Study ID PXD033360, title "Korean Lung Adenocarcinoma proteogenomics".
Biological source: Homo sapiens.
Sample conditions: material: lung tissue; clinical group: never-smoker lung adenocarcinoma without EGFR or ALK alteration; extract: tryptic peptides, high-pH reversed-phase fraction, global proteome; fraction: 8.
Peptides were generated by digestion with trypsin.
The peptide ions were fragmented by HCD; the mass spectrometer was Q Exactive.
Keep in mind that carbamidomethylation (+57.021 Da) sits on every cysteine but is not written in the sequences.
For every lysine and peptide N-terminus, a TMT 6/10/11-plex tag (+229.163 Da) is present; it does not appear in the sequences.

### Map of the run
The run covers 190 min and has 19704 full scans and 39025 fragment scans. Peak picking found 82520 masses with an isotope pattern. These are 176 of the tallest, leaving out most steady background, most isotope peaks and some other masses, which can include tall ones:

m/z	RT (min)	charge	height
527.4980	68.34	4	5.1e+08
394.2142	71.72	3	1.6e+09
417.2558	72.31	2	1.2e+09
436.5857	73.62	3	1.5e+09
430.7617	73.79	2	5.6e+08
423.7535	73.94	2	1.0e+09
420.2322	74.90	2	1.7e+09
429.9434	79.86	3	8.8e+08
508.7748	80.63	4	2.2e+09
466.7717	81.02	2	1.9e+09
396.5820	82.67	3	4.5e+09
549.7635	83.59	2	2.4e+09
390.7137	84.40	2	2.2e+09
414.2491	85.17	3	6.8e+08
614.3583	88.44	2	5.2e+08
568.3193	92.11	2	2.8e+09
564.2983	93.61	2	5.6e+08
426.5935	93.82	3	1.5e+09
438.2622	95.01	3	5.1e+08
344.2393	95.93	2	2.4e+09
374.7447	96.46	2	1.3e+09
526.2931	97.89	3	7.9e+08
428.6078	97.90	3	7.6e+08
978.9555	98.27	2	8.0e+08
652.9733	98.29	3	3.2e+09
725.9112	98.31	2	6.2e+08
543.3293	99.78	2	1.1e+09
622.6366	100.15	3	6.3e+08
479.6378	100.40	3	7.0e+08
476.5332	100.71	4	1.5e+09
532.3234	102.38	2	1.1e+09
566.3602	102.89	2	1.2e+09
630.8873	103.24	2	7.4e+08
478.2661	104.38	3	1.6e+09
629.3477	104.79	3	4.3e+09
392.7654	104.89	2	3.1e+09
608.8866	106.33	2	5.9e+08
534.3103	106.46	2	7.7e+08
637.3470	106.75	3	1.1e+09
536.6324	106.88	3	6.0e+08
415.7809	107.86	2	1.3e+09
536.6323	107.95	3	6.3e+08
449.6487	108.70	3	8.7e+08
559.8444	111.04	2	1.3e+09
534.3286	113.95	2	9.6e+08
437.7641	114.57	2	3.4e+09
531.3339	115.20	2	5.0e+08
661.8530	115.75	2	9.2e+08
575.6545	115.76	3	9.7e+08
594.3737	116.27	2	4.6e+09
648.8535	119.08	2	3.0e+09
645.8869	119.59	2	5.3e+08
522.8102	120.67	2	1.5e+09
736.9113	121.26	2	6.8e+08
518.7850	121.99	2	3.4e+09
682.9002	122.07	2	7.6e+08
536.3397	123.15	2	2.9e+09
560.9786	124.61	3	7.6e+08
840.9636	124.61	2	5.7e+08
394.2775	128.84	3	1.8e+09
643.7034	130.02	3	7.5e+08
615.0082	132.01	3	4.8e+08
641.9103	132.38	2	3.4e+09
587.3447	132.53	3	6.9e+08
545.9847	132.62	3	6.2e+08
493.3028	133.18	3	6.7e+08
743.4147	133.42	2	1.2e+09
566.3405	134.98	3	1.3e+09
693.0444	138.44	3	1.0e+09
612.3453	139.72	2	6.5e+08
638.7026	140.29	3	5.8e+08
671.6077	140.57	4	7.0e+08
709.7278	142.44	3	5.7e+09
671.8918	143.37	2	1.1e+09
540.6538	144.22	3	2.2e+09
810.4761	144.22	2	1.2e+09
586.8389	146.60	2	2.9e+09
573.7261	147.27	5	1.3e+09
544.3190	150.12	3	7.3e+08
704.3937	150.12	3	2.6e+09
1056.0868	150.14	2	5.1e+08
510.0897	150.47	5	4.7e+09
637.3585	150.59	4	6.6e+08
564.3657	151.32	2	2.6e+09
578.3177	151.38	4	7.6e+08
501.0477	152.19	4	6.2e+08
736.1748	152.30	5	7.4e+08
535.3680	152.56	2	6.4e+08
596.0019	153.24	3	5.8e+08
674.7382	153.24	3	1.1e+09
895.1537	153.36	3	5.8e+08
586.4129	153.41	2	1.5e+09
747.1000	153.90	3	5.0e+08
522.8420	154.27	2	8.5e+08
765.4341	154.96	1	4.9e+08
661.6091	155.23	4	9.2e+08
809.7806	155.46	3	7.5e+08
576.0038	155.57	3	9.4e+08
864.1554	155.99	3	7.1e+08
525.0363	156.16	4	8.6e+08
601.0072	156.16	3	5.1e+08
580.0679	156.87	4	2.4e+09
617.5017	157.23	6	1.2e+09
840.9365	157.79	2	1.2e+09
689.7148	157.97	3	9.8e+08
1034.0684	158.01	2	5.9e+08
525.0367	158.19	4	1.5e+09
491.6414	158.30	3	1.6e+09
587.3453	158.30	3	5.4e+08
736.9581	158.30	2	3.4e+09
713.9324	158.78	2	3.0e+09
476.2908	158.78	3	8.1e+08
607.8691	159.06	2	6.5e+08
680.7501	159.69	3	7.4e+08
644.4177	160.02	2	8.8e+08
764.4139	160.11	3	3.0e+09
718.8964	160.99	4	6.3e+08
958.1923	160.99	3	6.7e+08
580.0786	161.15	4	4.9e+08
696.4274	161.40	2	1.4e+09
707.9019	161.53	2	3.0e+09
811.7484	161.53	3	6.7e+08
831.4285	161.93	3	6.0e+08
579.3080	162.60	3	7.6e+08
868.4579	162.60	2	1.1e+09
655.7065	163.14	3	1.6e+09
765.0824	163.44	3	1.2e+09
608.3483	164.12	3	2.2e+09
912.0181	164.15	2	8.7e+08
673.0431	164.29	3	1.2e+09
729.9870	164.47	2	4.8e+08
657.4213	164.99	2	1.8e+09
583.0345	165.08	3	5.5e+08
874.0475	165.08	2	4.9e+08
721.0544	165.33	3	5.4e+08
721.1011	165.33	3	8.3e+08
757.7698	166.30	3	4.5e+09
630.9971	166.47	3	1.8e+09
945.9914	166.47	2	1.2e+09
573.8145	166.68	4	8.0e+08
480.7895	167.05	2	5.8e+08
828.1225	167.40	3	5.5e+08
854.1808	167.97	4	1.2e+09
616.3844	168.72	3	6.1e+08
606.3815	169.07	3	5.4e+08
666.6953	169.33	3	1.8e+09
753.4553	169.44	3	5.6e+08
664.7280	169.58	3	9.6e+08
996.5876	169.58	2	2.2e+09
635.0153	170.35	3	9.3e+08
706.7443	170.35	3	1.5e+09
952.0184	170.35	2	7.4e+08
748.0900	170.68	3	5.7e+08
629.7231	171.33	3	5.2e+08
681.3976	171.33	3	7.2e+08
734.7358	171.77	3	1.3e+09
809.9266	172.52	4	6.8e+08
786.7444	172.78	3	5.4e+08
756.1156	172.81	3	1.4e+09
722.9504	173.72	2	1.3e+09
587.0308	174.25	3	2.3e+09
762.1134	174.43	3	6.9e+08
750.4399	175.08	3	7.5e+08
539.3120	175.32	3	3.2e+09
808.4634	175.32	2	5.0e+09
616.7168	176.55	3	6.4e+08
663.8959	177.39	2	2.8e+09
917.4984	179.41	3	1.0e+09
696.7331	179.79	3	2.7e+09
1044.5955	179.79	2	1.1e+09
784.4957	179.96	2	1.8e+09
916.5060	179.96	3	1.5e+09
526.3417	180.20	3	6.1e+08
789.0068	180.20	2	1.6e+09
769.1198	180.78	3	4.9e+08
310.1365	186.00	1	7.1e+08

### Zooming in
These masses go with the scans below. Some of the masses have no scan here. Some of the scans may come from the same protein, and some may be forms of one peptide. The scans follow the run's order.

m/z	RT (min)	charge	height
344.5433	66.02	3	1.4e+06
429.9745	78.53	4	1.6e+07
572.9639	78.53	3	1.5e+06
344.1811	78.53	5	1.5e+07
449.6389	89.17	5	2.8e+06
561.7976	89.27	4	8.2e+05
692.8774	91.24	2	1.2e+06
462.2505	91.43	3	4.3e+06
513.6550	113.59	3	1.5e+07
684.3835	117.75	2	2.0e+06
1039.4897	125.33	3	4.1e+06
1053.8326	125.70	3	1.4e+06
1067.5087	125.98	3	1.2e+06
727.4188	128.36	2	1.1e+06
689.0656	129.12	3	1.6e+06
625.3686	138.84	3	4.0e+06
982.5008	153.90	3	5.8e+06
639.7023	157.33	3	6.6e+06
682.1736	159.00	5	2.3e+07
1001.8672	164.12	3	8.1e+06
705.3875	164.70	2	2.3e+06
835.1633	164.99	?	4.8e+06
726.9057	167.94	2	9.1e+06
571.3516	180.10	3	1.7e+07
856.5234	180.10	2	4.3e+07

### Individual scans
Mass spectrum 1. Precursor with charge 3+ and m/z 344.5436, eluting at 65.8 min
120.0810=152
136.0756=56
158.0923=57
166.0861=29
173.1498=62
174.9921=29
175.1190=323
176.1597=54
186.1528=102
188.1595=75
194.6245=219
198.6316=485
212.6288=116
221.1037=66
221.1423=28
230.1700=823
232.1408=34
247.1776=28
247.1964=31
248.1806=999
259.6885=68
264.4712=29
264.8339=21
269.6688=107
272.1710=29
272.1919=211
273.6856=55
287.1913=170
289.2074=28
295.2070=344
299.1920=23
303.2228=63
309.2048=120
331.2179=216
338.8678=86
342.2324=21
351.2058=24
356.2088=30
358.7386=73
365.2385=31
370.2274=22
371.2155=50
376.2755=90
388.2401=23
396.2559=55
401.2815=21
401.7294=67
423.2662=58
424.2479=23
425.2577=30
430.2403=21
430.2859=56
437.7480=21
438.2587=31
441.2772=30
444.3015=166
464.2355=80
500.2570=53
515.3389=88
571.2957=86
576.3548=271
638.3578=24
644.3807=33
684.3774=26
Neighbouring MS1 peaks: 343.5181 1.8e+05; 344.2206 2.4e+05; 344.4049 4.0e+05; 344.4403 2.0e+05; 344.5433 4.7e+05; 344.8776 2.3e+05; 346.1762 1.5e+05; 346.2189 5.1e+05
Fragment matches: 175.1190 y1 +R | 388.2401 y3 +GR | 194.6245 y3++ | 351.2058 y6++ +IAE | 331.2179 b1 +T | 444.3015 b2 +I | 515.3389 b3 +A | 644.3807 b4 +E | 158.0923 y1-NH3 | 371.2155 y3-NH3 | 500.2570 y4-NH3 | 571.2957 y5-NH3 | 684.3774 y6-NH3 | 303.2228 a1 | 338.8678 prec-NH3+++ | 230.1700 intact tag
Peptide call: TIAEGRR [0.95]
From: Signal recognition particle 19 kDa protein (SRP19, P09132)

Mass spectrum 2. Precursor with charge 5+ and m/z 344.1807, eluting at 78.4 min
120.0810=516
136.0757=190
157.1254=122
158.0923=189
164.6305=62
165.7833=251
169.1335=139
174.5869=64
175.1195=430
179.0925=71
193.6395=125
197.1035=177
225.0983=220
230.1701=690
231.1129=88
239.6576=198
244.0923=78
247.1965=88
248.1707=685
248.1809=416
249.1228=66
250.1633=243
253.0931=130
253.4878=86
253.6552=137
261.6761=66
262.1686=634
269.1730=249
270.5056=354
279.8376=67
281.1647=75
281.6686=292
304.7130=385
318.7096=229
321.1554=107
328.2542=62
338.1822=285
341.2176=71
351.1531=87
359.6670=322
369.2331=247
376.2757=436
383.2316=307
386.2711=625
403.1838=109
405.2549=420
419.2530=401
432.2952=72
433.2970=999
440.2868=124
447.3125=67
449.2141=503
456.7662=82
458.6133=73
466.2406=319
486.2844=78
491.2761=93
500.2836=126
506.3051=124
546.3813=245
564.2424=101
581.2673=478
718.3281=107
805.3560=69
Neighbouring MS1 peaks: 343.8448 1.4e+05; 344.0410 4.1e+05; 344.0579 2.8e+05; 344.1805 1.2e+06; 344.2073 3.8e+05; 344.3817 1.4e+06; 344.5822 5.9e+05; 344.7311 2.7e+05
Fragment matches: 175.1195 y1 +R | 338.1822 y2 +Y | 466.2406 y3 +Q | 581.2673 y4 +D | 718.3281 y5 +H | 359.6670 y5++ | 805.3560 y6 +S | 403.1838 y6++ | 386.2711 b1 +R | 193.6395 b1++ | 262.1686 b2++ +H | 318.7096 b3++ +L | 383.2316 b4++ +E | 456.7662 b5++ +F | 500.2836 b6++ +S | 158.0923 y1-NH3 | 321.1554 y2-NH3 | 449.2141 y3-NH3 | 564.2424 y4-NH3 | 351.1531 y5-NH3++ | 506.3051 b2-NH3 | 253.6552 b2-NH3++ | 491.2761 b6-H2O++ | 197.1035 int SH-CO | 225.0983 int SH | 244.0923 int DQ | 253.0931 int HD | 120.0810 F immonium | 136.0757 Y immonium | 230.1701 intact tag
Peptide call: RHLEFSHDQYR [0.99]
From: N-acetylneuraminate-9-phosphate synthase (NANS, Q9NR45)

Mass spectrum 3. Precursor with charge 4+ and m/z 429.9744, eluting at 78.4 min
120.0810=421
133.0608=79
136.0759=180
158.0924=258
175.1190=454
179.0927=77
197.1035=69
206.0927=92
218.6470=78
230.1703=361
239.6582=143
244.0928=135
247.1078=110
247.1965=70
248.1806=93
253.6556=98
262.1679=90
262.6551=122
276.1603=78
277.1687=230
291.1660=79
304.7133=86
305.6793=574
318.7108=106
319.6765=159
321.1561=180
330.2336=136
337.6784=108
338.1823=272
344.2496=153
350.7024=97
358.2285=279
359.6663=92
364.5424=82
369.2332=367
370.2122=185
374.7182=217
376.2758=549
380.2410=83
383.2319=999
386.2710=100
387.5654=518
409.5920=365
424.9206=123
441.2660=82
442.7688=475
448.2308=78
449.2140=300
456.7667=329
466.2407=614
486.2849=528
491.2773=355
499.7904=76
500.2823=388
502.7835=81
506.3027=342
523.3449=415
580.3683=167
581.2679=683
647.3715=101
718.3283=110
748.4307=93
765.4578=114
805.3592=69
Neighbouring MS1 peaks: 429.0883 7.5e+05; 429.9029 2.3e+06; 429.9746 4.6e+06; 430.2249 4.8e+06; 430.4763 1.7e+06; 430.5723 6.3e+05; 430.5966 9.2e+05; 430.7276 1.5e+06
The same neutral mass as scan 2, at another charge and at about the same time. The peaks in common include that scan's b6++, y1, y2, y3, y4, y5, y5++ and y6.
Fragment matches: 175.1190 y1 +R | 338.1823 y2 +Y | 466.2407 y3 +Q | 581.2679 y4 +D | 718.3283 y5 +H | 359.6663 y5++ | 805.3592 y6 +S | 386.2710 b1 +R | 262.1679 b2++ +H | 318.7108 b3++ +L | 765.4578 b4 +E | 383.2319 b4++ | 456.7667 b5++ +F | 500.2823 b6++ +S | 158.0924 y1-NH3 | 321.1561 y2-NH3 | 448.2308 y3-H2O | 449.2140 y3-NH3 | 506.3027 b2-NH3 | 253.6556 b2-NH3++ | 748.4307 b4-NH3 | 374.7182 b4-NH3++ | 491.2773 b6-H2O++ | 244.0928 int DQ | 120.0810 F immonium | 136.0759 Y immonium | 230.1703 intact tag
Peptide call: RHLEFSHDQYR [0.99]
From: N-acetylneuraminate-9-phosphate synthase (NANS, Q9NR45)

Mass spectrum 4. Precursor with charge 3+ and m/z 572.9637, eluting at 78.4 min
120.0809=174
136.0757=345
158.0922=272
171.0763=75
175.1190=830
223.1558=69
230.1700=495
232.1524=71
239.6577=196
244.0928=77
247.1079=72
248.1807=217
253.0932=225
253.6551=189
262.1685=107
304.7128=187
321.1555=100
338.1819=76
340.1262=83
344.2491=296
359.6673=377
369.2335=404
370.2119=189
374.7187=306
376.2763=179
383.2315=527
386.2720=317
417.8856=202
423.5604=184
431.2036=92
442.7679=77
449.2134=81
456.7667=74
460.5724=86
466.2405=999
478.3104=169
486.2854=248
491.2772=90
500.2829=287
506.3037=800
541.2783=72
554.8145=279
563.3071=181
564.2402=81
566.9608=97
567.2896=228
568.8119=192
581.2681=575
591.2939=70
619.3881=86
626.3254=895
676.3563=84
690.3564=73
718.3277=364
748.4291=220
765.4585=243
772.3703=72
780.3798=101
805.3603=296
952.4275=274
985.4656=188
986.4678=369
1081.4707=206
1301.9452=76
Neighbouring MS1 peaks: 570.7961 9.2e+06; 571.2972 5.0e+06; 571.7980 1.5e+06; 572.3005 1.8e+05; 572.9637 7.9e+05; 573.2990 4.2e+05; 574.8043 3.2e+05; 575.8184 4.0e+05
The same neutral mass as scan 3, at another charge and at about the same time. Shared peaks include scan 3's b6++, y1, y2, y3, y4, y5, y5++ and y6.
Fragment matches: 175.1190 y1 +R | 338.1819 y2 +Y | 466.2405 y3 +Q | 581.2681 y4 +D | 718.3277 y5 +H | 359.6673 y5++ | 805.3603 y6 +S | 952.4275 y7 +F | 1081.4707 y8 +E | 386.2720 b1 +R | 262.1685 b2++ +H | 765.4585 b4 +LE | 383.2315 b4++ | 456.7667 b5++ +F | 500.2829 b6++ +S | 568.8119 b7++ +H | 626.3254 b8++ +D | 690.3564 b9++ +Q | 158.0922 y1-NH3 | 321.1555 y2-NH3 | 449.2134 y3-NH3 | 564.2402 y4-NH3 | 506.3037 b2-NH3 | 253.6551 b2-NH3++ | 619.3881 b3-NH3 | 748.4291 b4-NH3 | 374.7187 b4-NH3++ | 491.2772 b6-H2O++ | 566.9608 prec-H2O+++ | 567.2896 prec-NH3+++ | 244.0928 int DQ | 253.0932 int HD | 340.1262 int SHD | 120.0809 F immonium | 136.0757 Y immonium | 230.1700 intact tag
Peptide call: RHLEFSHDQYR [0.99]
From: N-acetylneuraminate-9-phosphate synthase (NANS, Q9NR45)

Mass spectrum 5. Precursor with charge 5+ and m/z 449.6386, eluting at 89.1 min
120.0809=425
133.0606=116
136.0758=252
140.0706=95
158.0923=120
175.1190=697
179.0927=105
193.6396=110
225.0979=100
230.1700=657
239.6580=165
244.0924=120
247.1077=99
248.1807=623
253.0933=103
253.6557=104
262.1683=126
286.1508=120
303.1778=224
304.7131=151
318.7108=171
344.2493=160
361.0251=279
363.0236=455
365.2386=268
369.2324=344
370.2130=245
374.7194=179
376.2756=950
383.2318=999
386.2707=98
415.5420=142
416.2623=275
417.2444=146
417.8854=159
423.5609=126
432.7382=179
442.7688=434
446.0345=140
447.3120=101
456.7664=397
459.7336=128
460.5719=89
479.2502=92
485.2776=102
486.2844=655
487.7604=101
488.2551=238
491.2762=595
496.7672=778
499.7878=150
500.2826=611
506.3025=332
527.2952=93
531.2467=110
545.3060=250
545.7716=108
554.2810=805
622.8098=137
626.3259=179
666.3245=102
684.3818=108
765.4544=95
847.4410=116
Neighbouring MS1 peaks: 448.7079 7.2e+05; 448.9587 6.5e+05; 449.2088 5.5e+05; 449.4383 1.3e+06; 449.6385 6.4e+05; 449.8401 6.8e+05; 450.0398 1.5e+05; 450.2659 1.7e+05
Fragment matches: 175.1190 y1 +R | 303.1778 y2 +Q | 416.2623 y3 +L | 545.3060 y4 +E | 432.7382 y6++ +YR | 496.7672 y7++ +Q | 554.2810 y8++ +D | 622.8098 y9++ +H | 415.5420 y9+++ | 666.3245 y10++ +S | 386.2707 b1 +R | 193.6396 b1++ | 262.1683 b2++ +H | 318.7108 b3++ +L | 765.4544 b4 +E | 383.2318 b4++ | 456.7664 b5++ +F | 500.2826 b6++ +S | 626.3259 b8++ +HD | 417.8854 b8+++ | 460.5719 b9+++ +Q | 158.0923 y1-NH3 | 286.1508 y2-NH3 | 527.2952 y4-H2O | 684.3818 y5-NH3 | 847.4410 y6-NH3 | 487.7604 y7-H2O++ | 488.2551 y7-NH3++ | 545.7716 y8-NH3++ | 506.3025 b2-NH3 | 253.6557 b2-NH3++ | 374.7194 b4-NH3++ | 491.2762 b6-H2O++ | 446.0345 prec-NH3^5 | 225.0979 int SH | 244.0924 int DQ | 253.0933 int HD | 120.0809 F immonium | 136.0758 Y immonium | 230.1700 intact tag
Peptide call: RHLEFSHDQYRELQR as its M+1 isotope [0.99]
From: N-acetylneuraminate-9-phosphate synthase (NANS, Q9NR45)

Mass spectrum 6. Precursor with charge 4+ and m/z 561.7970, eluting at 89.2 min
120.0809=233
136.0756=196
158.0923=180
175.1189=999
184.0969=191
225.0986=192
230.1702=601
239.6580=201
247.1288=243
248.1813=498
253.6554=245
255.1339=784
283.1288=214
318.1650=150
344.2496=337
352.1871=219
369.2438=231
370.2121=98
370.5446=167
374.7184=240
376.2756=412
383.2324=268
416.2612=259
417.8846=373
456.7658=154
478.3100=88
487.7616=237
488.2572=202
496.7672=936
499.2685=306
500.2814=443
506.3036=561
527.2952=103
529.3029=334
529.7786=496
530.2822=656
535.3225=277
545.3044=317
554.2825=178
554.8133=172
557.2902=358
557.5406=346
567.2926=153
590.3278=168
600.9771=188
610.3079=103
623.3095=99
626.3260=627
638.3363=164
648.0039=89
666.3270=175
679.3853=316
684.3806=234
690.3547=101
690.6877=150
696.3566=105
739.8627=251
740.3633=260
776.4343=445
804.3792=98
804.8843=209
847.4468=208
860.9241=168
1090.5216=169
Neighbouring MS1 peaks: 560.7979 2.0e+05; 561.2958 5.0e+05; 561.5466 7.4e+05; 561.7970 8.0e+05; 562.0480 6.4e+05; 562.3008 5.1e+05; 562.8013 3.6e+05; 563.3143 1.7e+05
Fragment matches: 175.1189 y1 +R | 416.2612 y3 +LQ | 545.3044 y4 +E | 496.7672 y7++ +QYR | 554.2825 y8++ +D | 666.3270 y10++ +SH | 739.8627 y11++ +F | 804.3792 y12++ +E | 860.9241 y13++ +L | 383.2324 b4++ | 456.7658 b5++ +F | 500.2814 b6++ +S | 626.3260 b8++ +HD | 417.8846 b8+++ | 690.3547 b9++ +Q | 158.0923 y1-NH3 | 527.2952 y4-H2O | 684.3806 y5-NH3 | 847.4468 y6-NH3 | 487.7616 y7-H2O++ | 488.2572 y7-NH3++ | 1090.5216 y8-NH3 | 506.3036 b2-NH3 | 253.6554 b2-NH3++ | 374.7184 b4-NH3++ | 557.2902 prec-NH3++++ | 225.0986 int SH | 120.0809 F immonium | 136.0756 Y immonium | 230.1702 intact tag | 557.5406 prec-NH3++++ isotope | 740.3633 y11++ isotope | 804.8843 y12++ isotope
Peptide call: RHLEFSHDQYRELQR as its M+1 isotope [0.99]
From: N-acetylneuraminate-9-phosphate synthase (NANS, Q9NR45)

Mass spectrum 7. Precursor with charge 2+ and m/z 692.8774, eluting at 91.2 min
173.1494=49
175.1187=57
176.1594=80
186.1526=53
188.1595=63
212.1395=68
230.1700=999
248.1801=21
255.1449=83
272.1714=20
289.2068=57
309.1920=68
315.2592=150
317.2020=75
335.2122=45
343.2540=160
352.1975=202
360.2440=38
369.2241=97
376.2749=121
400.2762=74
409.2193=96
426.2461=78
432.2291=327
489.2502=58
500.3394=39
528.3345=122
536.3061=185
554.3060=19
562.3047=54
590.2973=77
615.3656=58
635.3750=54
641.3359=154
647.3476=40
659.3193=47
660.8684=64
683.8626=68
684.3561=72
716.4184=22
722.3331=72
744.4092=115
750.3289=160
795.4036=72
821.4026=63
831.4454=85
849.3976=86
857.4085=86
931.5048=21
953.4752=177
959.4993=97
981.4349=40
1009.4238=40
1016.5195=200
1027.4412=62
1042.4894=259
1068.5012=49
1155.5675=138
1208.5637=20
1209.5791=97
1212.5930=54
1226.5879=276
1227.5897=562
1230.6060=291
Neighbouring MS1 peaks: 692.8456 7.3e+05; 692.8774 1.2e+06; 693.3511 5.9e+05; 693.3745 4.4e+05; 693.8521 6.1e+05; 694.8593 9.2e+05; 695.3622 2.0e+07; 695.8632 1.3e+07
Fragment matches: 175.1187 y1 +R | 272.1714 y2 +P | 369.2241 y3 +P | 426.2461 y4 +G | 554.3060 y5 +Q | 641.3359 y6 +S | 857.4085 y8 +SE | 1042.4894 y10 +GQ | 343.2540 b1 +L | 400.2762 b2 +G | 528.3345 b3 +Q | 615.3656 b4 +S | 744.4092 b5 +E | 831.4454 b6 +S | 959.4993 b7 +Q | 1016.5195 b8 +G | 255.1449 y2-NH3 | 352.1975 y3-NH3 | 409.2193 y4-NH3 | 315.2592 a1 | 500.3394 a3 | 716.4184 a5 | 931.5048 a7 | 683.8626 prec-H2O++ | 684.3561 prec-NH3++ | 230.1700 intact tag
Peptide call: LGQSESQGPPR [0.90]
From: 26S proteasome non-ATPase regulatory subunit 9 (PSMD9, O00233)

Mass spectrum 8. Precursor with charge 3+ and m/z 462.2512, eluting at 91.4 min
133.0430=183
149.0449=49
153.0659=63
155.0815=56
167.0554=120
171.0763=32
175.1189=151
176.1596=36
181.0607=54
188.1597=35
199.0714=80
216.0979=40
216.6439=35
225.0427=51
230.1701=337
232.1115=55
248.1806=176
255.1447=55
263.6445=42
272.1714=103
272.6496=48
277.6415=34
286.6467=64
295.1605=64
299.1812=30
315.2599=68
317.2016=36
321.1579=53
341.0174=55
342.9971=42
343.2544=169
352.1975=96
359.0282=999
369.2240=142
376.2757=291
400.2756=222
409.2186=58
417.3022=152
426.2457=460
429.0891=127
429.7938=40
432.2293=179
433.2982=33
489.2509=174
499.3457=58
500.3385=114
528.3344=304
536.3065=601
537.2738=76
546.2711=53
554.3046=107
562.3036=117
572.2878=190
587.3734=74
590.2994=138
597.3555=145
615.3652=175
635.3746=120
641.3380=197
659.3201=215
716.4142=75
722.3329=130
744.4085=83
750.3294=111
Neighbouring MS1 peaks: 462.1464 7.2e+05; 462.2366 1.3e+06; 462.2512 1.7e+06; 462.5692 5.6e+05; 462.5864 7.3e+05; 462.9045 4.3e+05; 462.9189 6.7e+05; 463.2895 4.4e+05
The same neutral mass as scan 7, at another charge and at about the same time. The peaks in common include that scan's b4, b5, y1, y2, y3, y4, y5 and y6.
Fragment matches: 175.1189 y1 +R | 272.1714 y2 +P | 369.2240 y3 +P | 426.2457 y4 +G | 554.3046 y5 +Q | 641.3380 y6 +S | 343.2544 b1 +L | 400.2756 b2 +G | 528.3344 b3 +Q | 615.3652 b4 +S | 744.4085 b5 +E | 255.1447 y2-NH3 | 352.1975 y3-NH3 | 409.2186 y4-NH3 | 537.2738 y5-NH3 | 597.3555 b4-H2O | 315.2599 a1 | 500.3385 a3 | 587.3734 a4 | 716.4142 a5 | 230.1701 intact tag
Peptide call: LGQSESQGPPR [0.99]
From: 26S proteasome non-ATPase regulatory subunit 9 (PSMD9, O00233)

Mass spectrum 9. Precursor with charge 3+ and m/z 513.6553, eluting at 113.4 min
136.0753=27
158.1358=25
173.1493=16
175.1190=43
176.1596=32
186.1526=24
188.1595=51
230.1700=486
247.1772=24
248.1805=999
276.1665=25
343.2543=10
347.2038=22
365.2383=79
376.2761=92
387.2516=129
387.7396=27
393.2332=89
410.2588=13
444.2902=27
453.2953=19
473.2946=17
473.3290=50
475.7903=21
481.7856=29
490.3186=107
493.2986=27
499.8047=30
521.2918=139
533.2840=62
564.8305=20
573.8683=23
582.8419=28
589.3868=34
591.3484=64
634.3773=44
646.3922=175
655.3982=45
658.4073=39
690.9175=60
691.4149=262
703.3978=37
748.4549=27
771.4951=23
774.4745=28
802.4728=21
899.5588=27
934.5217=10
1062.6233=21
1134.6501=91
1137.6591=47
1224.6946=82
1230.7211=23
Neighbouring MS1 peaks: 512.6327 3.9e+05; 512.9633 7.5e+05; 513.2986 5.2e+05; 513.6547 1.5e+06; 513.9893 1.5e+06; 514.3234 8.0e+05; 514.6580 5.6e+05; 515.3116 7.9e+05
Fragment matches: 175.1190 y1 +R | 453.2953 y5++ | 573.8683 y7++ +QL | 393.2332 b1 +Y | 521.2918 b2 +Q | 634.3773 b3 +L | 365.2383 a1 | 493.2986 a2 | 136.0753 Y immonium | 230.1700 intact tag
Peptide call: YQLKM[+15.9949]LIR [0.40]
From: Serine/threonine-protein phosphatase with EF-hands 1 (PPEF1, O14829), if the peptide is right

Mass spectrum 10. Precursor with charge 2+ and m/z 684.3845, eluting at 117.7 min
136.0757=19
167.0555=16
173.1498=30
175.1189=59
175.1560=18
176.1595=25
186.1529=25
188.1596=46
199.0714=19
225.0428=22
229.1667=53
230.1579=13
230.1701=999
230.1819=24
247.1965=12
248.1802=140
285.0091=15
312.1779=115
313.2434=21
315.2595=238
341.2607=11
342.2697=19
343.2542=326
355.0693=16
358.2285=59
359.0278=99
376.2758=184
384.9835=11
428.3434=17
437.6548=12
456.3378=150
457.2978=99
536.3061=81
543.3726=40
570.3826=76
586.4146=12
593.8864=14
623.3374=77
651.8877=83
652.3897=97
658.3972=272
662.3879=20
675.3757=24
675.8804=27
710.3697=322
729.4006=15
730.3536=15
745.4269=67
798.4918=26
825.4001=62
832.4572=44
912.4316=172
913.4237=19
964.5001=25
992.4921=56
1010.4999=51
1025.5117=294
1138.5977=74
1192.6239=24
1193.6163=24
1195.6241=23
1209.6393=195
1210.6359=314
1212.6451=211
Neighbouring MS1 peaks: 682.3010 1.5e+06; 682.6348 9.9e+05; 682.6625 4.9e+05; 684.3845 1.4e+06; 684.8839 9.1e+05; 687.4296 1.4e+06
Fragment matches: 376.2758 y1 +K | 536.3061 y2 +C | 623.3374 y3 +S | 710.3697 y4 +S | 825.4001 y5 +D | 912.4316 y6 +S | 1025.5117 y7 +L | 343.2542 b1 +I | 456.3378 b2 +L | 543.3726 b3 +S | 658.3972 b4 +D | 745.4269 b5 +S | 832.4572 b6 +S | 992.4921 b7 +C | 315.2595 a1 | 428.3434 a2 | 964.5001 a7 | 675.3757 prec-H2O++ | 230.1701 intact tag | 675.8804 prec-H2O++ isotope
Peptide call: ILSDSSCK [0.99]
From: Serine protease 1 (PRSS1, P00760, Bos taurus), a common contaminant

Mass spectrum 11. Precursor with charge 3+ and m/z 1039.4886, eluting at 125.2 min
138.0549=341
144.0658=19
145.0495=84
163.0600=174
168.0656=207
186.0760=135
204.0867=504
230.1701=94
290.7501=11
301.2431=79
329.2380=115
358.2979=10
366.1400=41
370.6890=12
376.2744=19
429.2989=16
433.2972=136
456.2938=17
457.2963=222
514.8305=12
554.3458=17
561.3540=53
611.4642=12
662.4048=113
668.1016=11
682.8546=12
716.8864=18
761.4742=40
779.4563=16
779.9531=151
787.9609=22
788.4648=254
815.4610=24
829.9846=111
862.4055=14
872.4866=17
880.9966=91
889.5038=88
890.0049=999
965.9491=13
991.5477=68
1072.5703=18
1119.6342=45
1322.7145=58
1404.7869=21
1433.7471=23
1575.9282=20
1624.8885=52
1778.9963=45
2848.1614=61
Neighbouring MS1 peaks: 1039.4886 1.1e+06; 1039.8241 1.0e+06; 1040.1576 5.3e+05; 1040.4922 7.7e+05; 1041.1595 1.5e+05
Fragment matches: 376.2744 y1 +K | 433.2972 y2 +G | 561.3540 y3 +Q | 662.4048 y4 +T | 761.4742 y5 +V | 1119.6342 y8 +PFN | 329.2380 b1 +V | 457.2963 b2 +Q | 554.3458 b3 +P | 815.4610 b5 +FN | 301.2431 a1 | 429.2989 a2 | 138.0549 HexNAc fragment oxonium | 144.0658 HexNAc fragment oxonium | 168.0656 HexNAc-2H2O oxonium | 186.0760 HexNAc-H2O oxonium | 204.0867 HexNAc oxonium | 366.1400 HexHexNAc oxonium | 788.4648 Y0++ | 890.0049 Y1++ | 991.5477 Y2++ | 1072.5703 Y3++ | 1575.9282 Y0 | 1778.9963 Y1 | 230.1701 intact tag
Peptide call: VQPFN[+1540.5285]VTQGK [0.90]
From: Lysosome-associated membrane glycoprotein 2 (LAMP2, P13473)

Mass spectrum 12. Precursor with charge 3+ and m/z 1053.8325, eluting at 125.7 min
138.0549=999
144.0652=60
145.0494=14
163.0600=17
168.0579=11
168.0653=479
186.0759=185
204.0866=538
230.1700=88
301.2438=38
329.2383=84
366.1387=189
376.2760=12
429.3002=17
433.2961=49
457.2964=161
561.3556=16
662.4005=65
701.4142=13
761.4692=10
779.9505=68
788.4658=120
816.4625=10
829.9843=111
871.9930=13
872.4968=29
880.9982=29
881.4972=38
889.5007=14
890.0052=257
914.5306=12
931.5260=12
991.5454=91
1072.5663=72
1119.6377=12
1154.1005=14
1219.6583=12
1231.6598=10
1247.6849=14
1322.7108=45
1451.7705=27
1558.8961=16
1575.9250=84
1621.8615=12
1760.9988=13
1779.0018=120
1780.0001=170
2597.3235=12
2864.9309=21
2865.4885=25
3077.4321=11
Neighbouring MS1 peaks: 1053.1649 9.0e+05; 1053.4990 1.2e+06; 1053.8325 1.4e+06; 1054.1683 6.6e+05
Fragment matches: 376.2760 y1 +K | 433.2961 y2 +G | 561.3556 y3 +Q | 662.4005 y4 +T | 761.4692 y5 +V | 1119.6377 y8 +PFN | 1247.6849 y9 +Q | 329.2383 b1 +V | 457.2964 b2 +Q | 701.4142 b4 +PF | 914.5306 b6 +NV | 301.2438 a1 | 429.3002 a2 | 138.0549 HexNAc fragment oxonium | 144.0652 HexNAc fragment oxonium | 168.0653 HexNAc-2H2O oxonium | 186.0759 HexNAc-H2O oxonium | 204.0866 HexNAc oxonium | 366.1387 HexHexNAc oxonium | 788.4658 Y0++ | 890.0052 Y1++ | 991.5454 Y2++ | 1072.5663 Y3++ | 1575.9250 Y0 | 1779.0018 Y1 | 230.1700 intact tag | 1780.0001 Y1 isotope
Peptide call: VQPFN[+1581.5551]VTQGK as its M+2 isotope [0.90]
From: Lysosome-associated membrane glycoprotein 2 (LAMP2, P13473)

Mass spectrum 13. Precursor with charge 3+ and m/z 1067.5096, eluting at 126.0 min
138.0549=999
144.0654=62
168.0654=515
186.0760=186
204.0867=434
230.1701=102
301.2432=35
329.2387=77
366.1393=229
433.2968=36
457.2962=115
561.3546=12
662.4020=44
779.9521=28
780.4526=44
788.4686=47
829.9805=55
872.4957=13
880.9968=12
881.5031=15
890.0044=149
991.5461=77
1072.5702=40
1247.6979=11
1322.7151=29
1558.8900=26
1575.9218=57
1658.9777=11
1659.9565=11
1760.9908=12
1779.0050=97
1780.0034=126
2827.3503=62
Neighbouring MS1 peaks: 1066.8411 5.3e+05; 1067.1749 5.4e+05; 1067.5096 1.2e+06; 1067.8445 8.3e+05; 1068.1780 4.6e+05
Fragment matches: 433.2968 y2 +GK | 561.3546 y3 +Q | 662.4020 y4 +T | 1247.6979 y9 | 329.2387 b1 +V | 457.2962 b2 +Q | 301.2432 a1 | 138.0549 HexNAc fragment oxonium | 144.0654 HexNAc fragment oxonium | 168.0654 HexNAc-2H2O oxonium | 186.0760 HexNAc-H2O oxonium | 204.0867 HexNAc oxonium | 366.1393 HexHexNAc oxonium | 788.4686 Y0++ | 890.0044 Y1++ | 991.5461 Y2++ | 1072.5702 Y3++ | 1575.9218 Y0 | 1779.0050 Y1 | 230.1701 intact tag | 1780.0034 Y1 isotope
Peptide call: VQPFN[+1622.5816]VTQGK as its M+2 isotope [0.90]
From: Lysosome-associated membrane glycoprotein 2 (LAMP2, P13473)

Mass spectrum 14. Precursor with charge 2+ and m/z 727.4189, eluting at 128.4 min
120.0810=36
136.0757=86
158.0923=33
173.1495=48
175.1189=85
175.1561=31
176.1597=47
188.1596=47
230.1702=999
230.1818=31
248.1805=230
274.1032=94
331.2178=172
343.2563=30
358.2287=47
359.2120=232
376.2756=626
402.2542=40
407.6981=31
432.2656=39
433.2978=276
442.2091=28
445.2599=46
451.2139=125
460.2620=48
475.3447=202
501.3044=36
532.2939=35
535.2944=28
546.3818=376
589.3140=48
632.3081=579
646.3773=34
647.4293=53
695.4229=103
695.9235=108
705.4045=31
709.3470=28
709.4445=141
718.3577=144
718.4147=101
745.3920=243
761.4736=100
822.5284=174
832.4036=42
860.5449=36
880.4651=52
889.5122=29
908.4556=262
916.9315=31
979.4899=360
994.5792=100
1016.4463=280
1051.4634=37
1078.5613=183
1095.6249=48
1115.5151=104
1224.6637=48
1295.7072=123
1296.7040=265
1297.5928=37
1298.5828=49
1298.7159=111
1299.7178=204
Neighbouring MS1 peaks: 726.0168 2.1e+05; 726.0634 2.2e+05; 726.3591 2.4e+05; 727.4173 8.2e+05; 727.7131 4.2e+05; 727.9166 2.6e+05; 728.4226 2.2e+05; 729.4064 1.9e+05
Fragment matches: 376.2756 y1 +K | 475.3447 y2 +V | 546.3818 y3 +A | 709.4445 y4 +Y | 822.5284 y5 +L | 994.5792 y7 +GD | 1095.6249 y8 +T | 359.2120 b1 +E | 460.2620 b2 +T | 632.3081 b4 +GD | 745.3920 b5 +L | 908.4556 b6 +Y | 979.4899 b7 +A | 1078.5613 b8 +V | 331.2178 a1 | 432.2656 a2 | 880.4651 a6 | 718.4147 prec-H2O++ | 274.1032 int TGD | 136.0757 Y immonium | 230.1702 intact tag
Peptide call: ETGDLYAVK [0.99]
From: Protein kinase C eta type (PRKCH, P24723)

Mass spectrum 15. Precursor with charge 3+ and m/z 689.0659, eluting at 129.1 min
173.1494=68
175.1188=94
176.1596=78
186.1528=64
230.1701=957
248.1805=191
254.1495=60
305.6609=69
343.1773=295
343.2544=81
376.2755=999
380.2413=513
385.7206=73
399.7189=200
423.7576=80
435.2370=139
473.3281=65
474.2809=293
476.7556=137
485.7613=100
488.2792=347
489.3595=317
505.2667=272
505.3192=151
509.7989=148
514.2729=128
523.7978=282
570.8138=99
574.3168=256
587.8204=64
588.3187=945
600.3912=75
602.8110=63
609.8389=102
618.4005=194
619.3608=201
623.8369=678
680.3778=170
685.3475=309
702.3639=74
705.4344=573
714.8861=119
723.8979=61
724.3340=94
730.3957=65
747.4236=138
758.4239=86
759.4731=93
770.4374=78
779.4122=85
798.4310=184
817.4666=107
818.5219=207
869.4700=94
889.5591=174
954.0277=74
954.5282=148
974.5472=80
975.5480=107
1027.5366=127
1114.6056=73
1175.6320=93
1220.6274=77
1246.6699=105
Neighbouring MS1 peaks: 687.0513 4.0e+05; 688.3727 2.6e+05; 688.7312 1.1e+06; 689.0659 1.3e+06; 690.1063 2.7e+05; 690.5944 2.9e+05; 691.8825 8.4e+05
Fragment matches: 376.2755 y1 +K | 489.3595 y2 +I | 618.4005 y3 +E | 705.4344 y4 +S | 818.5219 y5 +L | 889.5591 y6 +A | 509.7989 y7++ +E | 609.8389 y9++ +EA | 759.4731 b3 +KGD | 380.2413 b3++ | 423.7576 b4++ +S | 975.5480 b5 +E | 488.2792 b5++ | 523.7978 b6++ +A | 1175.6320 b7 +E | 588.3187 b7++ | 1246.6699 b8 +A | 623.8369 b8++ | 680.3778 b9++ +L | 723.8979 b10++ +S | 600.3912 y3-H2O | 702.3639 y11-NH3++ | 714.8861 b10-H2O++ | 779.4122 b11-H2O++ | 230.1701 intact tag
Peptide call: KGDSEAEALSEIK as its M+1 isotope [0.99]
From: FK506-binding protein 15 (FKBP15, Q5T1M5)

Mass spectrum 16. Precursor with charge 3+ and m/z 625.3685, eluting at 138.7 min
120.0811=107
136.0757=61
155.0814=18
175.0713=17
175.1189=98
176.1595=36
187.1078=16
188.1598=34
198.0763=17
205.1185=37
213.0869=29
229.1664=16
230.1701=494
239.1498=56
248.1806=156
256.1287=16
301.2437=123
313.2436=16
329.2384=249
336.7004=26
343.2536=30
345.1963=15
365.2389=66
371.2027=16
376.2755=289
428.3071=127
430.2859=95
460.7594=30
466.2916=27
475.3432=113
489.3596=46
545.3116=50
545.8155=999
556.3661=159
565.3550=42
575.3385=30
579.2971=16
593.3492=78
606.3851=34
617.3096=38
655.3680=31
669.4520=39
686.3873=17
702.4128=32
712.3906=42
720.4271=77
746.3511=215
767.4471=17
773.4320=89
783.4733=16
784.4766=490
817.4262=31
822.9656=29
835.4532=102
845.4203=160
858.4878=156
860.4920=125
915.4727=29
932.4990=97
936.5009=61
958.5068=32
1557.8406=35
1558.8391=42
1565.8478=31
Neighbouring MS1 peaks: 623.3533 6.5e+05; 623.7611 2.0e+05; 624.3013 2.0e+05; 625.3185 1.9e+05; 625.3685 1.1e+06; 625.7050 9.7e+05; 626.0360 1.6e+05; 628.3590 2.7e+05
Fragment matches: 376.2755 y1 +K | 475.3432 y2 +V | 606.3851 y3 +M | 720.4271 y4 +N | 835.4532 y5 +D | 545.8155 y7++ +VR | 773.4320 y11++ | 329.2384 b1 +V | 428.3071 b2 +V | 556.3661 b3 +Q | 669.4520 b4 +L | 784.4766 b5 +D | 702.4128 y4-H2O | 767.4471 b5-NH3 | 301.2437 a1 | 371.2027 int DVR | 230.1701 intact tag
Peptide call: VVQLDVRDNMVK [0.99]
From: Apoptosis-inducing factor 1, mitochondrial (AIFM1, O95831)

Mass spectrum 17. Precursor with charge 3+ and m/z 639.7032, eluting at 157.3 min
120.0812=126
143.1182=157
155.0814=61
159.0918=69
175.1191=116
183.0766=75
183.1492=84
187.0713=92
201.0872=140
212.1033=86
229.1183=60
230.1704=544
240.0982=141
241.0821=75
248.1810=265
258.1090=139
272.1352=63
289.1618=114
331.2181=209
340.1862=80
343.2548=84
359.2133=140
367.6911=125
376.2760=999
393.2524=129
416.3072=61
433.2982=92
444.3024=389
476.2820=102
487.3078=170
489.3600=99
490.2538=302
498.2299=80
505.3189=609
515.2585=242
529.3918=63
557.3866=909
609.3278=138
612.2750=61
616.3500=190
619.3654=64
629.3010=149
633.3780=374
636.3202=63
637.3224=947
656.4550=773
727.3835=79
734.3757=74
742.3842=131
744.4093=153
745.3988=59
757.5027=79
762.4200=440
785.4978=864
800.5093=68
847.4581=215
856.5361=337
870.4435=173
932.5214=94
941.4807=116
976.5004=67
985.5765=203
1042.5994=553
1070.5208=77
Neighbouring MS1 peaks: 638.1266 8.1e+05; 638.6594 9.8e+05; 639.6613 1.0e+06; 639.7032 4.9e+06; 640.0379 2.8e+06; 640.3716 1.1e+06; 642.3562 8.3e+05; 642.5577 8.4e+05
Fragment matches: 376.2760 y1 +K | 505.3189 y2 +E | 633.3780 y3 +Q | 762.4200 y4 +E | 932.5214 y6 +GI | 331.2181 b1 +T | 444.3024 b2 +L | 557.3866 b3 +L | 656.4550 b4 +V | 785.4978 b5 +E | 856.5361 b6 +A | 985.5765 b7 +E | 1042.5994 b8 +G | 487.3078 y2-H2O | 616.3500 y3-NH3 | 744.4093 y4-H2O | 745.3988 y4-NH3 | 416.3072 a2 | 529.3918 a3 | 757.5027 a5 | 183.0766 int EA-H2O | 187.0713 int EG | 201.0872 int EA | 229.1183 int VE | 240.0982 int EQ-H2O | 258.1090 int EQ | 230.1704 intact tag
Peptide call: TLLVEAEGIEQEK [0.99]
From: Pregnancy zone protein (PZP, P20742)

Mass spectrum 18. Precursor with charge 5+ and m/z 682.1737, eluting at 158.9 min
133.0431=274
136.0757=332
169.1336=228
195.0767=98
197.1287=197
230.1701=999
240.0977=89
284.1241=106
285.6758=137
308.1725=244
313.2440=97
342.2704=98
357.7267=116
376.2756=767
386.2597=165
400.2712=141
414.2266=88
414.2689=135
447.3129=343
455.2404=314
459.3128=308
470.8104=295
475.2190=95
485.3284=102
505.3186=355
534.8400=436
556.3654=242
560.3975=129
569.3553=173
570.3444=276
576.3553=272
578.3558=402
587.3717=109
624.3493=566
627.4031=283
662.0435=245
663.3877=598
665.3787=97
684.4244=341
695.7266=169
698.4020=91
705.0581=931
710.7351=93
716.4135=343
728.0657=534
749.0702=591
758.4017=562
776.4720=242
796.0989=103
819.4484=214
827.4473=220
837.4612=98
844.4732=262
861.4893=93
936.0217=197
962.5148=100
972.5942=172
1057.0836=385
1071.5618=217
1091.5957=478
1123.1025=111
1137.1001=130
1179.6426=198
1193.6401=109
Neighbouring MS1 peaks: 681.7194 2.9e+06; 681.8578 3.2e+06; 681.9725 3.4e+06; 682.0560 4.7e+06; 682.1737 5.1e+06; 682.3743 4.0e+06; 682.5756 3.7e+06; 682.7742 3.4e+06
Fragment matches: 376.2756 y1 +K | 357.7267 b4++ | 414.2689 b5++ +I | 470.8104 b6++ +L | 534.8400 b7++ +Q | 578.3558 b8++ +S | 936.0217 b14++ | 624.3493 b14+++ | 662.0435 b15+++ +L | 1057.0836 b16++ +E | 705.0581 b16+++ | 1137.1001 b17++ +C | 758.4017 b17+++ | 1193.6401 b18++ +L | 796.0989 b18+++ | 459.3128 y2-CH4SO | 587.3717 y3-CH4SO | 716.4135 y4-CH4SO | 844.4732 y5-CH4SO | 569.3553 b3-NH3 | 133.0431 C(cam) immonium | 230.1701 intact tag
Peptide call: RVTQILQSPAFREDLECLIQEQM[+15.9949]K [0.90]
From: Gamma-adducin (ADD3, Q9UEY8)

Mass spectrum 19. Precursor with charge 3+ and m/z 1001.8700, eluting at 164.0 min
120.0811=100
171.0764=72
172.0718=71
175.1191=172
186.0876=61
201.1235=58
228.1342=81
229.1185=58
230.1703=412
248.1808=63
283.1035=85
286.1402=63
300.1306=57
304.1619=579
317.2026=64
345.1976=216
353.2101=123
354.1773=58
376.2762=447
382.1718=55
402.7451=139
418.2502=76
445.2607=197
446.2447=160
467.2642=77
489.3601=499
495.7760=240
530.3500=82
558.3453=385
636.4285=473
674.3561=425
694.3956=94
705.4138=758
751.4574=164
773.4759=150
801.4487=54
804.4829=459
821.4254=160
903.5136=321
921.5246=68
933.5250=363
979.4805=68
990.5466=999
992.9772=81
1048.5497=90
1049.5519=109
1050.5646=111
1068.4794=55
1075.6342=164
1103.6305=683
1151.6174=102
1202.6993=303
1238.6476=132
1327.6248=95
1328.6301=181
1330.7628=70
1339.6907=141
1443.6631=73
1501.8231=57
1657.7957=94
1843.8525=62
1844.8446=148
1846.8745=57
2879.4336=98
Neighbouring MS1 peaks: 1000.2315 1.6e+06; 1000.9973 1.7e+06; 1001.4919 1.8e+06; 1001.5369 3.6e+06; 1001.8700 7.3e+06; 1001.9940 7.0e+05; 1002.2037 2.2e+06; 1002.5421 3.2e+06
Fragment matches: 376.2762 y1 +K | 489.3601 y2 +L | 636.4285 y3 +F | 751.4574 y4 +D | 317.2026 b1 +S | 445.2607 b2 +Q | 558.3453 b3 +L | 705.4138 b4 +F | 804.4829 b5 +V | 933.5250 b6 +E | 990.5466 b7 +G | 1103.6305 b8 +L | 1202.6993 b9 +V | 1330.7628 b10 +Q | 1501.8231 b12 +GN | 921.5246 y6-CH4SO | 1050.5646 y7-CH4SO | 1151.6174 y8-CH4SO | 1238.6476 y9-CH4SO | 1339.6907 y10-CH4SO | 530.3500 a3 | 1075.6342 a8 | 172.0718 int GN | 186.0876 int QG | 201.1235 int VT | 228.1342 int VQ | 229.1185 int VE | 286.1402 int VEG | 300.1306 int QGN | 120.0811 F immonium | 230.1703 intact tag
Peptide call: SQLFVEGLVQGNVTSTESM[+15.9949]DFLK [0.90]
From: Nardilysin (NRDC, O43847)
Probable second peptide in the scan: DTIDFLNYTVNGDER (2+), giving 175.1191 y1 | 304.1619 y2 | 446.2447 b2 | 674.3561 b4 | 821.4254 b5 | 1048.5497 b7 | 1327.6248 y11

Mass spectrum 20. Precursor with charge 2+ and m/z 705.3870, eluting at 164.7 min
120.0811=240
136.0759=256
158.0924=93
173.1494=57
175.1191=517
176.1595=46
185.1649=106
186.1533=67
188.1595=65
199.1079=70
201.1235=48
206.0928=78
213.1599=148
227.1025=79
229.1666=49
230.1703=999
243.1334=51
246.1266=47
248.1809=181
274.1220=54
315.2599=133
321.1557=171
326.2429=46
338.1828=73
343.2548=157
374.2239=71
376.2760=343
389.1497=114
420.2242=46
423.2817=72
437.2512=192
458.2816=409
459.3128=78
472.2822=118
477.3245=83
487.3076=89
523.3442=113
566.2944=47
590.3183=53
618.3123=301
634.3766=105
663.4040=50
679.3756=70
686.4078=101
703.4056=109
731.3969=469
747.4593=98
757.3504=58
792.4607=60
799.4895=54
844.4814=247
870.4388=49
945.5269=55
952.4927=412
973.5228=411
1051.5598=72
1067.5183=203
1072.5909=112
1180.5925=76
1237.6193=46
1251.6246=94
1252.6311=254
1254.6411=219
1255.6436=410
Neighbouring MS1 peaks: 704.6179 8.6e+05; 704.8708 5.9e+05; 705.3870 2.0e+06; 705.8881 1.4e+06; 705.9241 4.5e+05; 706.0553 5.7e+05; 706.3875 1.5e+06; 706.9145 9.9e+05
Fragment matches: 175.1191 y1 +R | 338.1828 y2 +Y | 437.2512 y3 +V | 566.2944 y4 +E | 679.3756 y5 +I | 792.4607 y6 +L | 952.4927 y7 +C | 1067.5183 y8 +D | 343.2548 b1 +L | 458.2816 b2 +D | 618.3123 b3 +C | 731.3969 b4 +L | 844.4814 b5 +I | 973.5228 b6 +E | 1072.5909 b7 +V | 158.0924 y1-NH3 | 321.1557 y2-NH3 | 420.2242 y3-NH3 | 315.2599 a1 | 590.3183 a3 | 703.4056 a4 | 945.5269 a6 | 243.1334 int IE | 246.1266 int CL-CO | 274.1220 int CL | 389.1497 int DCL | 136.0759 Y immonium | 230.1703 intact tag
Peptide call: LDCLIEVYR [0.99]
From: Phosphatidylinositol N-acetylglucosaminyltransferase subunit H (PIGH, Q14442)
Probable second peptide in the scan: SGIFLWTK (2+), giving 374.2239 b2 | 376.2760 y1 | 477.3245 y2 | 487.3076 b3 | 634.3766 b4 | 663.4040 y3 | 747.4593 b5

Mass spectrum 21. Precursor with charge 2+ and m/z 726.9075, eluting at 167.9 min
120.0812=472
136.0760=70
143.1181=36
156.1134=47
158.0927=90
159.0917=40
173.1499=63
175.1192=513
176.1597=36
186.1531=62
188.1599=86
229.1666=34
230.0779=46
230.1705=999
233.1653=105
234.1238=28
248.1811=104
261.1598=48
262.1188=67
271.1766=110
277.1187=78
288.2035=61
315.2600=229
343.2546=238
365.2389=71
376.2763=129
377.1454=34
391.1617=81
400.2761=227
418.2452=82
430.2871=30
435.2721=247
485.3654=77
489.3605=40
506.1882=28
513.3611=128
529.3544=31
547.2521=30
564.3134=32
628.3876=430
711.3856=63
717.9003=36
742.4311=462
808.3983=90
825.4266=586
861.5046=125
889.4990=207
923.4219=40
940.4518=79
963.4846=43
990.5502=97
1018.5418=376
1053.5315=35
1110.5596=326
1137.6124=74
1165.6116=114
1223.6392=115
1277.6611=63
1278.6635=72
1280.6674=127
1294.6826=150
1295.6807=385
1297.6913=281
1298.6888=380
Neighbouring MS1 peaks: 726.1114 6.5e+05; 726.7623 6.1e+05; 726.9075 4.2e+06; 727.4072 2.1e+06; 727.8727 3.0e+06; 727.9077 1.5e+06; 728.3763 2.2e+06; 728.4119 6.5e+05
Fragment matches: 175.1192 y1 +R | 288.2035 y2 +I | 435.2721 y3 +F | 564.3134 y4 +E | 711.3856 y5 +F | 825.4266 y6 +N | 940.4518 y7 +D | 1053.5315 y8 +I | 1110.5596 y9 +G | 343.2546 b1 +L | 400.2761 b2 +G | 513.3611 b3 +I | 628.3876 b4 +D | 742.4311 b5 +N | 889.4990 b6 +F | 1018.5418 b7 +E | 1165.6116 b8 +F | 158.0927 y1-NH3 | 271.1766 y2-NH3 | 418.2452 y3-NH3 | 808.3983 y6-NH3 | 923.4219 y7-NH3 | 315.2600 a1 | 485.3654 a3 | 861.5046 a6 | 990.5502 a7 | 1137.6124 a8 | 717.9003 prec-H2O++ | 230.0779 int DN | 233.1653 int FI-CO | 234.1238 int NF-CO | 261.1598 int FI | 262.1188 int NF | 277.1187 int FE | 377.1454 int DNF | 391.1617 int NFE | 506.1882 int DNFE | 120.0812 F immonium | 230.1705 intact tag
Peptide call: LGIDNFEFIR [0.99]
From: Protein kinase C eta type (PRKCH, P24723)

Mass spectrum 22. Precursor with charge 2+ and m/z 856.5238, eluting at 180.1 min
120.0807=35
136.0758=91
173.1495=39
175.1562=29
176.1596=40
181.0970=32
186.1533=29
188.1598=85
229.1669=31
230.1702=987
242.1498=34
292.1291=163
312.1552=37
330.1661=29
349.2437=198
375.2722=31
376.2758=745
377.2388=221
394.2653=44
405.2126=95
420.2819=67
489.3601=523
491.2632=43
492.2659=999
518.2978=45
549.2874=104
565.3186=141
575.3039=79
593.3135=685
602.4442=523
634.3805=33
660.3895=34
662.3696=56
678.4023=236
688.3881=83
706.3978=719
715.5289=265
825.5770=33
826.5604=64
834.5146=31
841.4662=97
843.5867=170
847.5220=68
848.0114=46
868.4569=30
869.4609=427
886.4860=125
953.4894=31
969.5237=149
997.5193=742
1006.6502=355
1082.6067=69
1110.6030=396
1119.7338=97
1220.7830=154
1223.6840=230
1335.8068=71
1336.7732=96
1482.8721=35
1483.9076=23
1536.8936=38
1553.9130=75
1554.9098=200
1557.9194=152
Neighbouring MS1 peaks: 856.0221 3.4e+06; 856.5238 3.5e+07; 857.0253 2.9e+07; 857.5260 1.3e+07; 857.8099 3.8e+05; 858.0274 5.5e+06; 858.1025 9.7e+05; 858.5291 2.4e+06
Fragment matches: 376.2758 y1 +K | 489.3601 y2 +L | 602.4442 y3 +L | 715.5289 y4 +I | 843.5867 y5 +Q | 1006.6502 y6 +Y | 1119.7338 y7 +I | 1220.7830 y8 +T | 1335.8068 y9 +D | 377.2388 b1 +F | 492.2659 b2 +D | 593.3135 b3 +T | 706.3978 b4 +I | 869.4609 b5 +Y | 997.5193 b6 +Q | 1110.6030 b7 +I | 1223.6840 b8 +L | 1336.7732 b9 +L | 826.5604 y5-NH3 | 575.3039 b3-H2O | 688.3881 b4-H2O | 349.2437 a1 | 565.3186 a3 | 678.4023 a4 | 841.4662 a5 | 969.5237 a6 | 1082.6067 a7 | 847.5220 prec-H2O++ | 848.0114 prec-NH3++ | 242.1498 int QI | 292.1291 int YQ | 312.1552 int DTI-H2O | 330.1661 int DTI | 405.2126 int IYQ | 518.2978 int IYQI | 120.0807 F immonium | 136.0758 Y immonium | 230.1702 intact tag
Peptide call: FDTIYQILLK [0.99]
From: E3 ubiquitin/ISG15 ligase TRIM25 (TRIM25, Q14258)

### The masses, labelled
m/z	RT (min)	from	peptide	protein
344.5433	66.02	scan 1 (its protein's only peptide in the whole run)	TIAEGRR	SRP19 (rests on one peptide)
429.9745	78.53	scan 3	RHLEFSHDQYR	NANS
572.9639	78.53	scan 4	RHLEFSHDQYR	NANS
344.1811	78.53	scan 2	RHLEFSHDQYR	NANS
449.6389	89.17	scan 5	RHLEFSHDQYRELQR as its M+1 isotope	NANS
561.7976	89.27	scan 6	RHLEFSHDQYRELQR as its M+1 isotope	NANS
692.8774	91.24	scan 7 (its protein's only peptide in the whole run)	LGQSESQGPPR	PSMD9 (rests on one peptide)
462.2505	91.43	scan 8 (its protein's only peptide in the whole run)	LGQSESQGPPR	PSMD9 (rests on one peptide)
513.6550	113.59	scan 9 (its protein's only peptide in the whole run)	YQLKM[+15.9949]LIR (only a guess)	PPEF1, if the peptide is right (rests on one peptide)
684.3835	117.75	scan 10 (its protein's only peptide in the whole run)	ILSDSSCK	PRSS1 of Bos taurus, a contaminant (rests on one peptide)
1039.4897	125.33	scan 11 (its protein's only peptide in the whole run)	VQPFN[+1540.5285]VTQGK	LAMP2 (rests on one peptide)
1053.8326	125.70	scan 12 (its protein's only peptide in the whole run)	VQPFN[+1581.5551]VTQGK as its M+2 isotope	LAMP2 (rests on one peptide)
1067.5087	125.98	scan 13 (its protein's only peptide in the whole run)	VQPFN[+1622.5816]VTQGK as its M+2 isotope	LAMP2 (rests on one peptide)
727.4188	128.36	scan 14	ETGDLYAVK	PRKCH
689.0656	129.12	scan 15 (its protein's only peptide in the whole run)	KGDSEAEALSEIK as its M+1 isotope	FKBP15 (rests on one peptide)
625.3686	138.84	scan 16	VVQLDVRDNMVK	AIFM1
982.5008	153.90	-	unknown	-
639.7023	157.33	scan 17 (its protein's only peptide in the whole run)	TLLVEAEGIEQEK	PZP (rests on one peptide)
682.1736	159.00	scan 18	RVTQILQSPAFREDLECLIQEQM[+15.9949]K	ADD3
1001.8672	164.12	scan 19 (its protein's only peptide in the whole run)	SQLFVEGLVQGNVTSTESM[+15.9949]DFLK	NRDC (rests on one peptide)
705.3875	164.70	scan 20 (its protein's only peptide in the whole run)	LDCLIEVYR	PIGH (rests on one peptide)
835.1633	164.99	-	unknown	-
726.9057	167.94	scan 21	LGIDNFEFIR	PRKCH
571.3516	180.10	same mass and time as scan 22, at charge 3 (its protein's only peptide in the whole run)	FDTIYQILLK	TRIM25 (rests on one peptide)
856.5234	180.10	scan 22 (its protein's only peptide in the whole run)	FDTIYQILLK	TRIM25 (rests on one peptide)

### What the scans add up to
- Scans 2, 3, 4, 5 and 6: 2 peptides of N-acetylneuraminate-9-phosphate synthase (NANS, Q9NR45). These scans cover residues 86-100 of its 359 residues.
- Scans 14 and 21: 2 peptides of Protein kinase C eta type (PRKCH, P24723). These scans cover residues 350-359 and 376-384 of its 683 residues.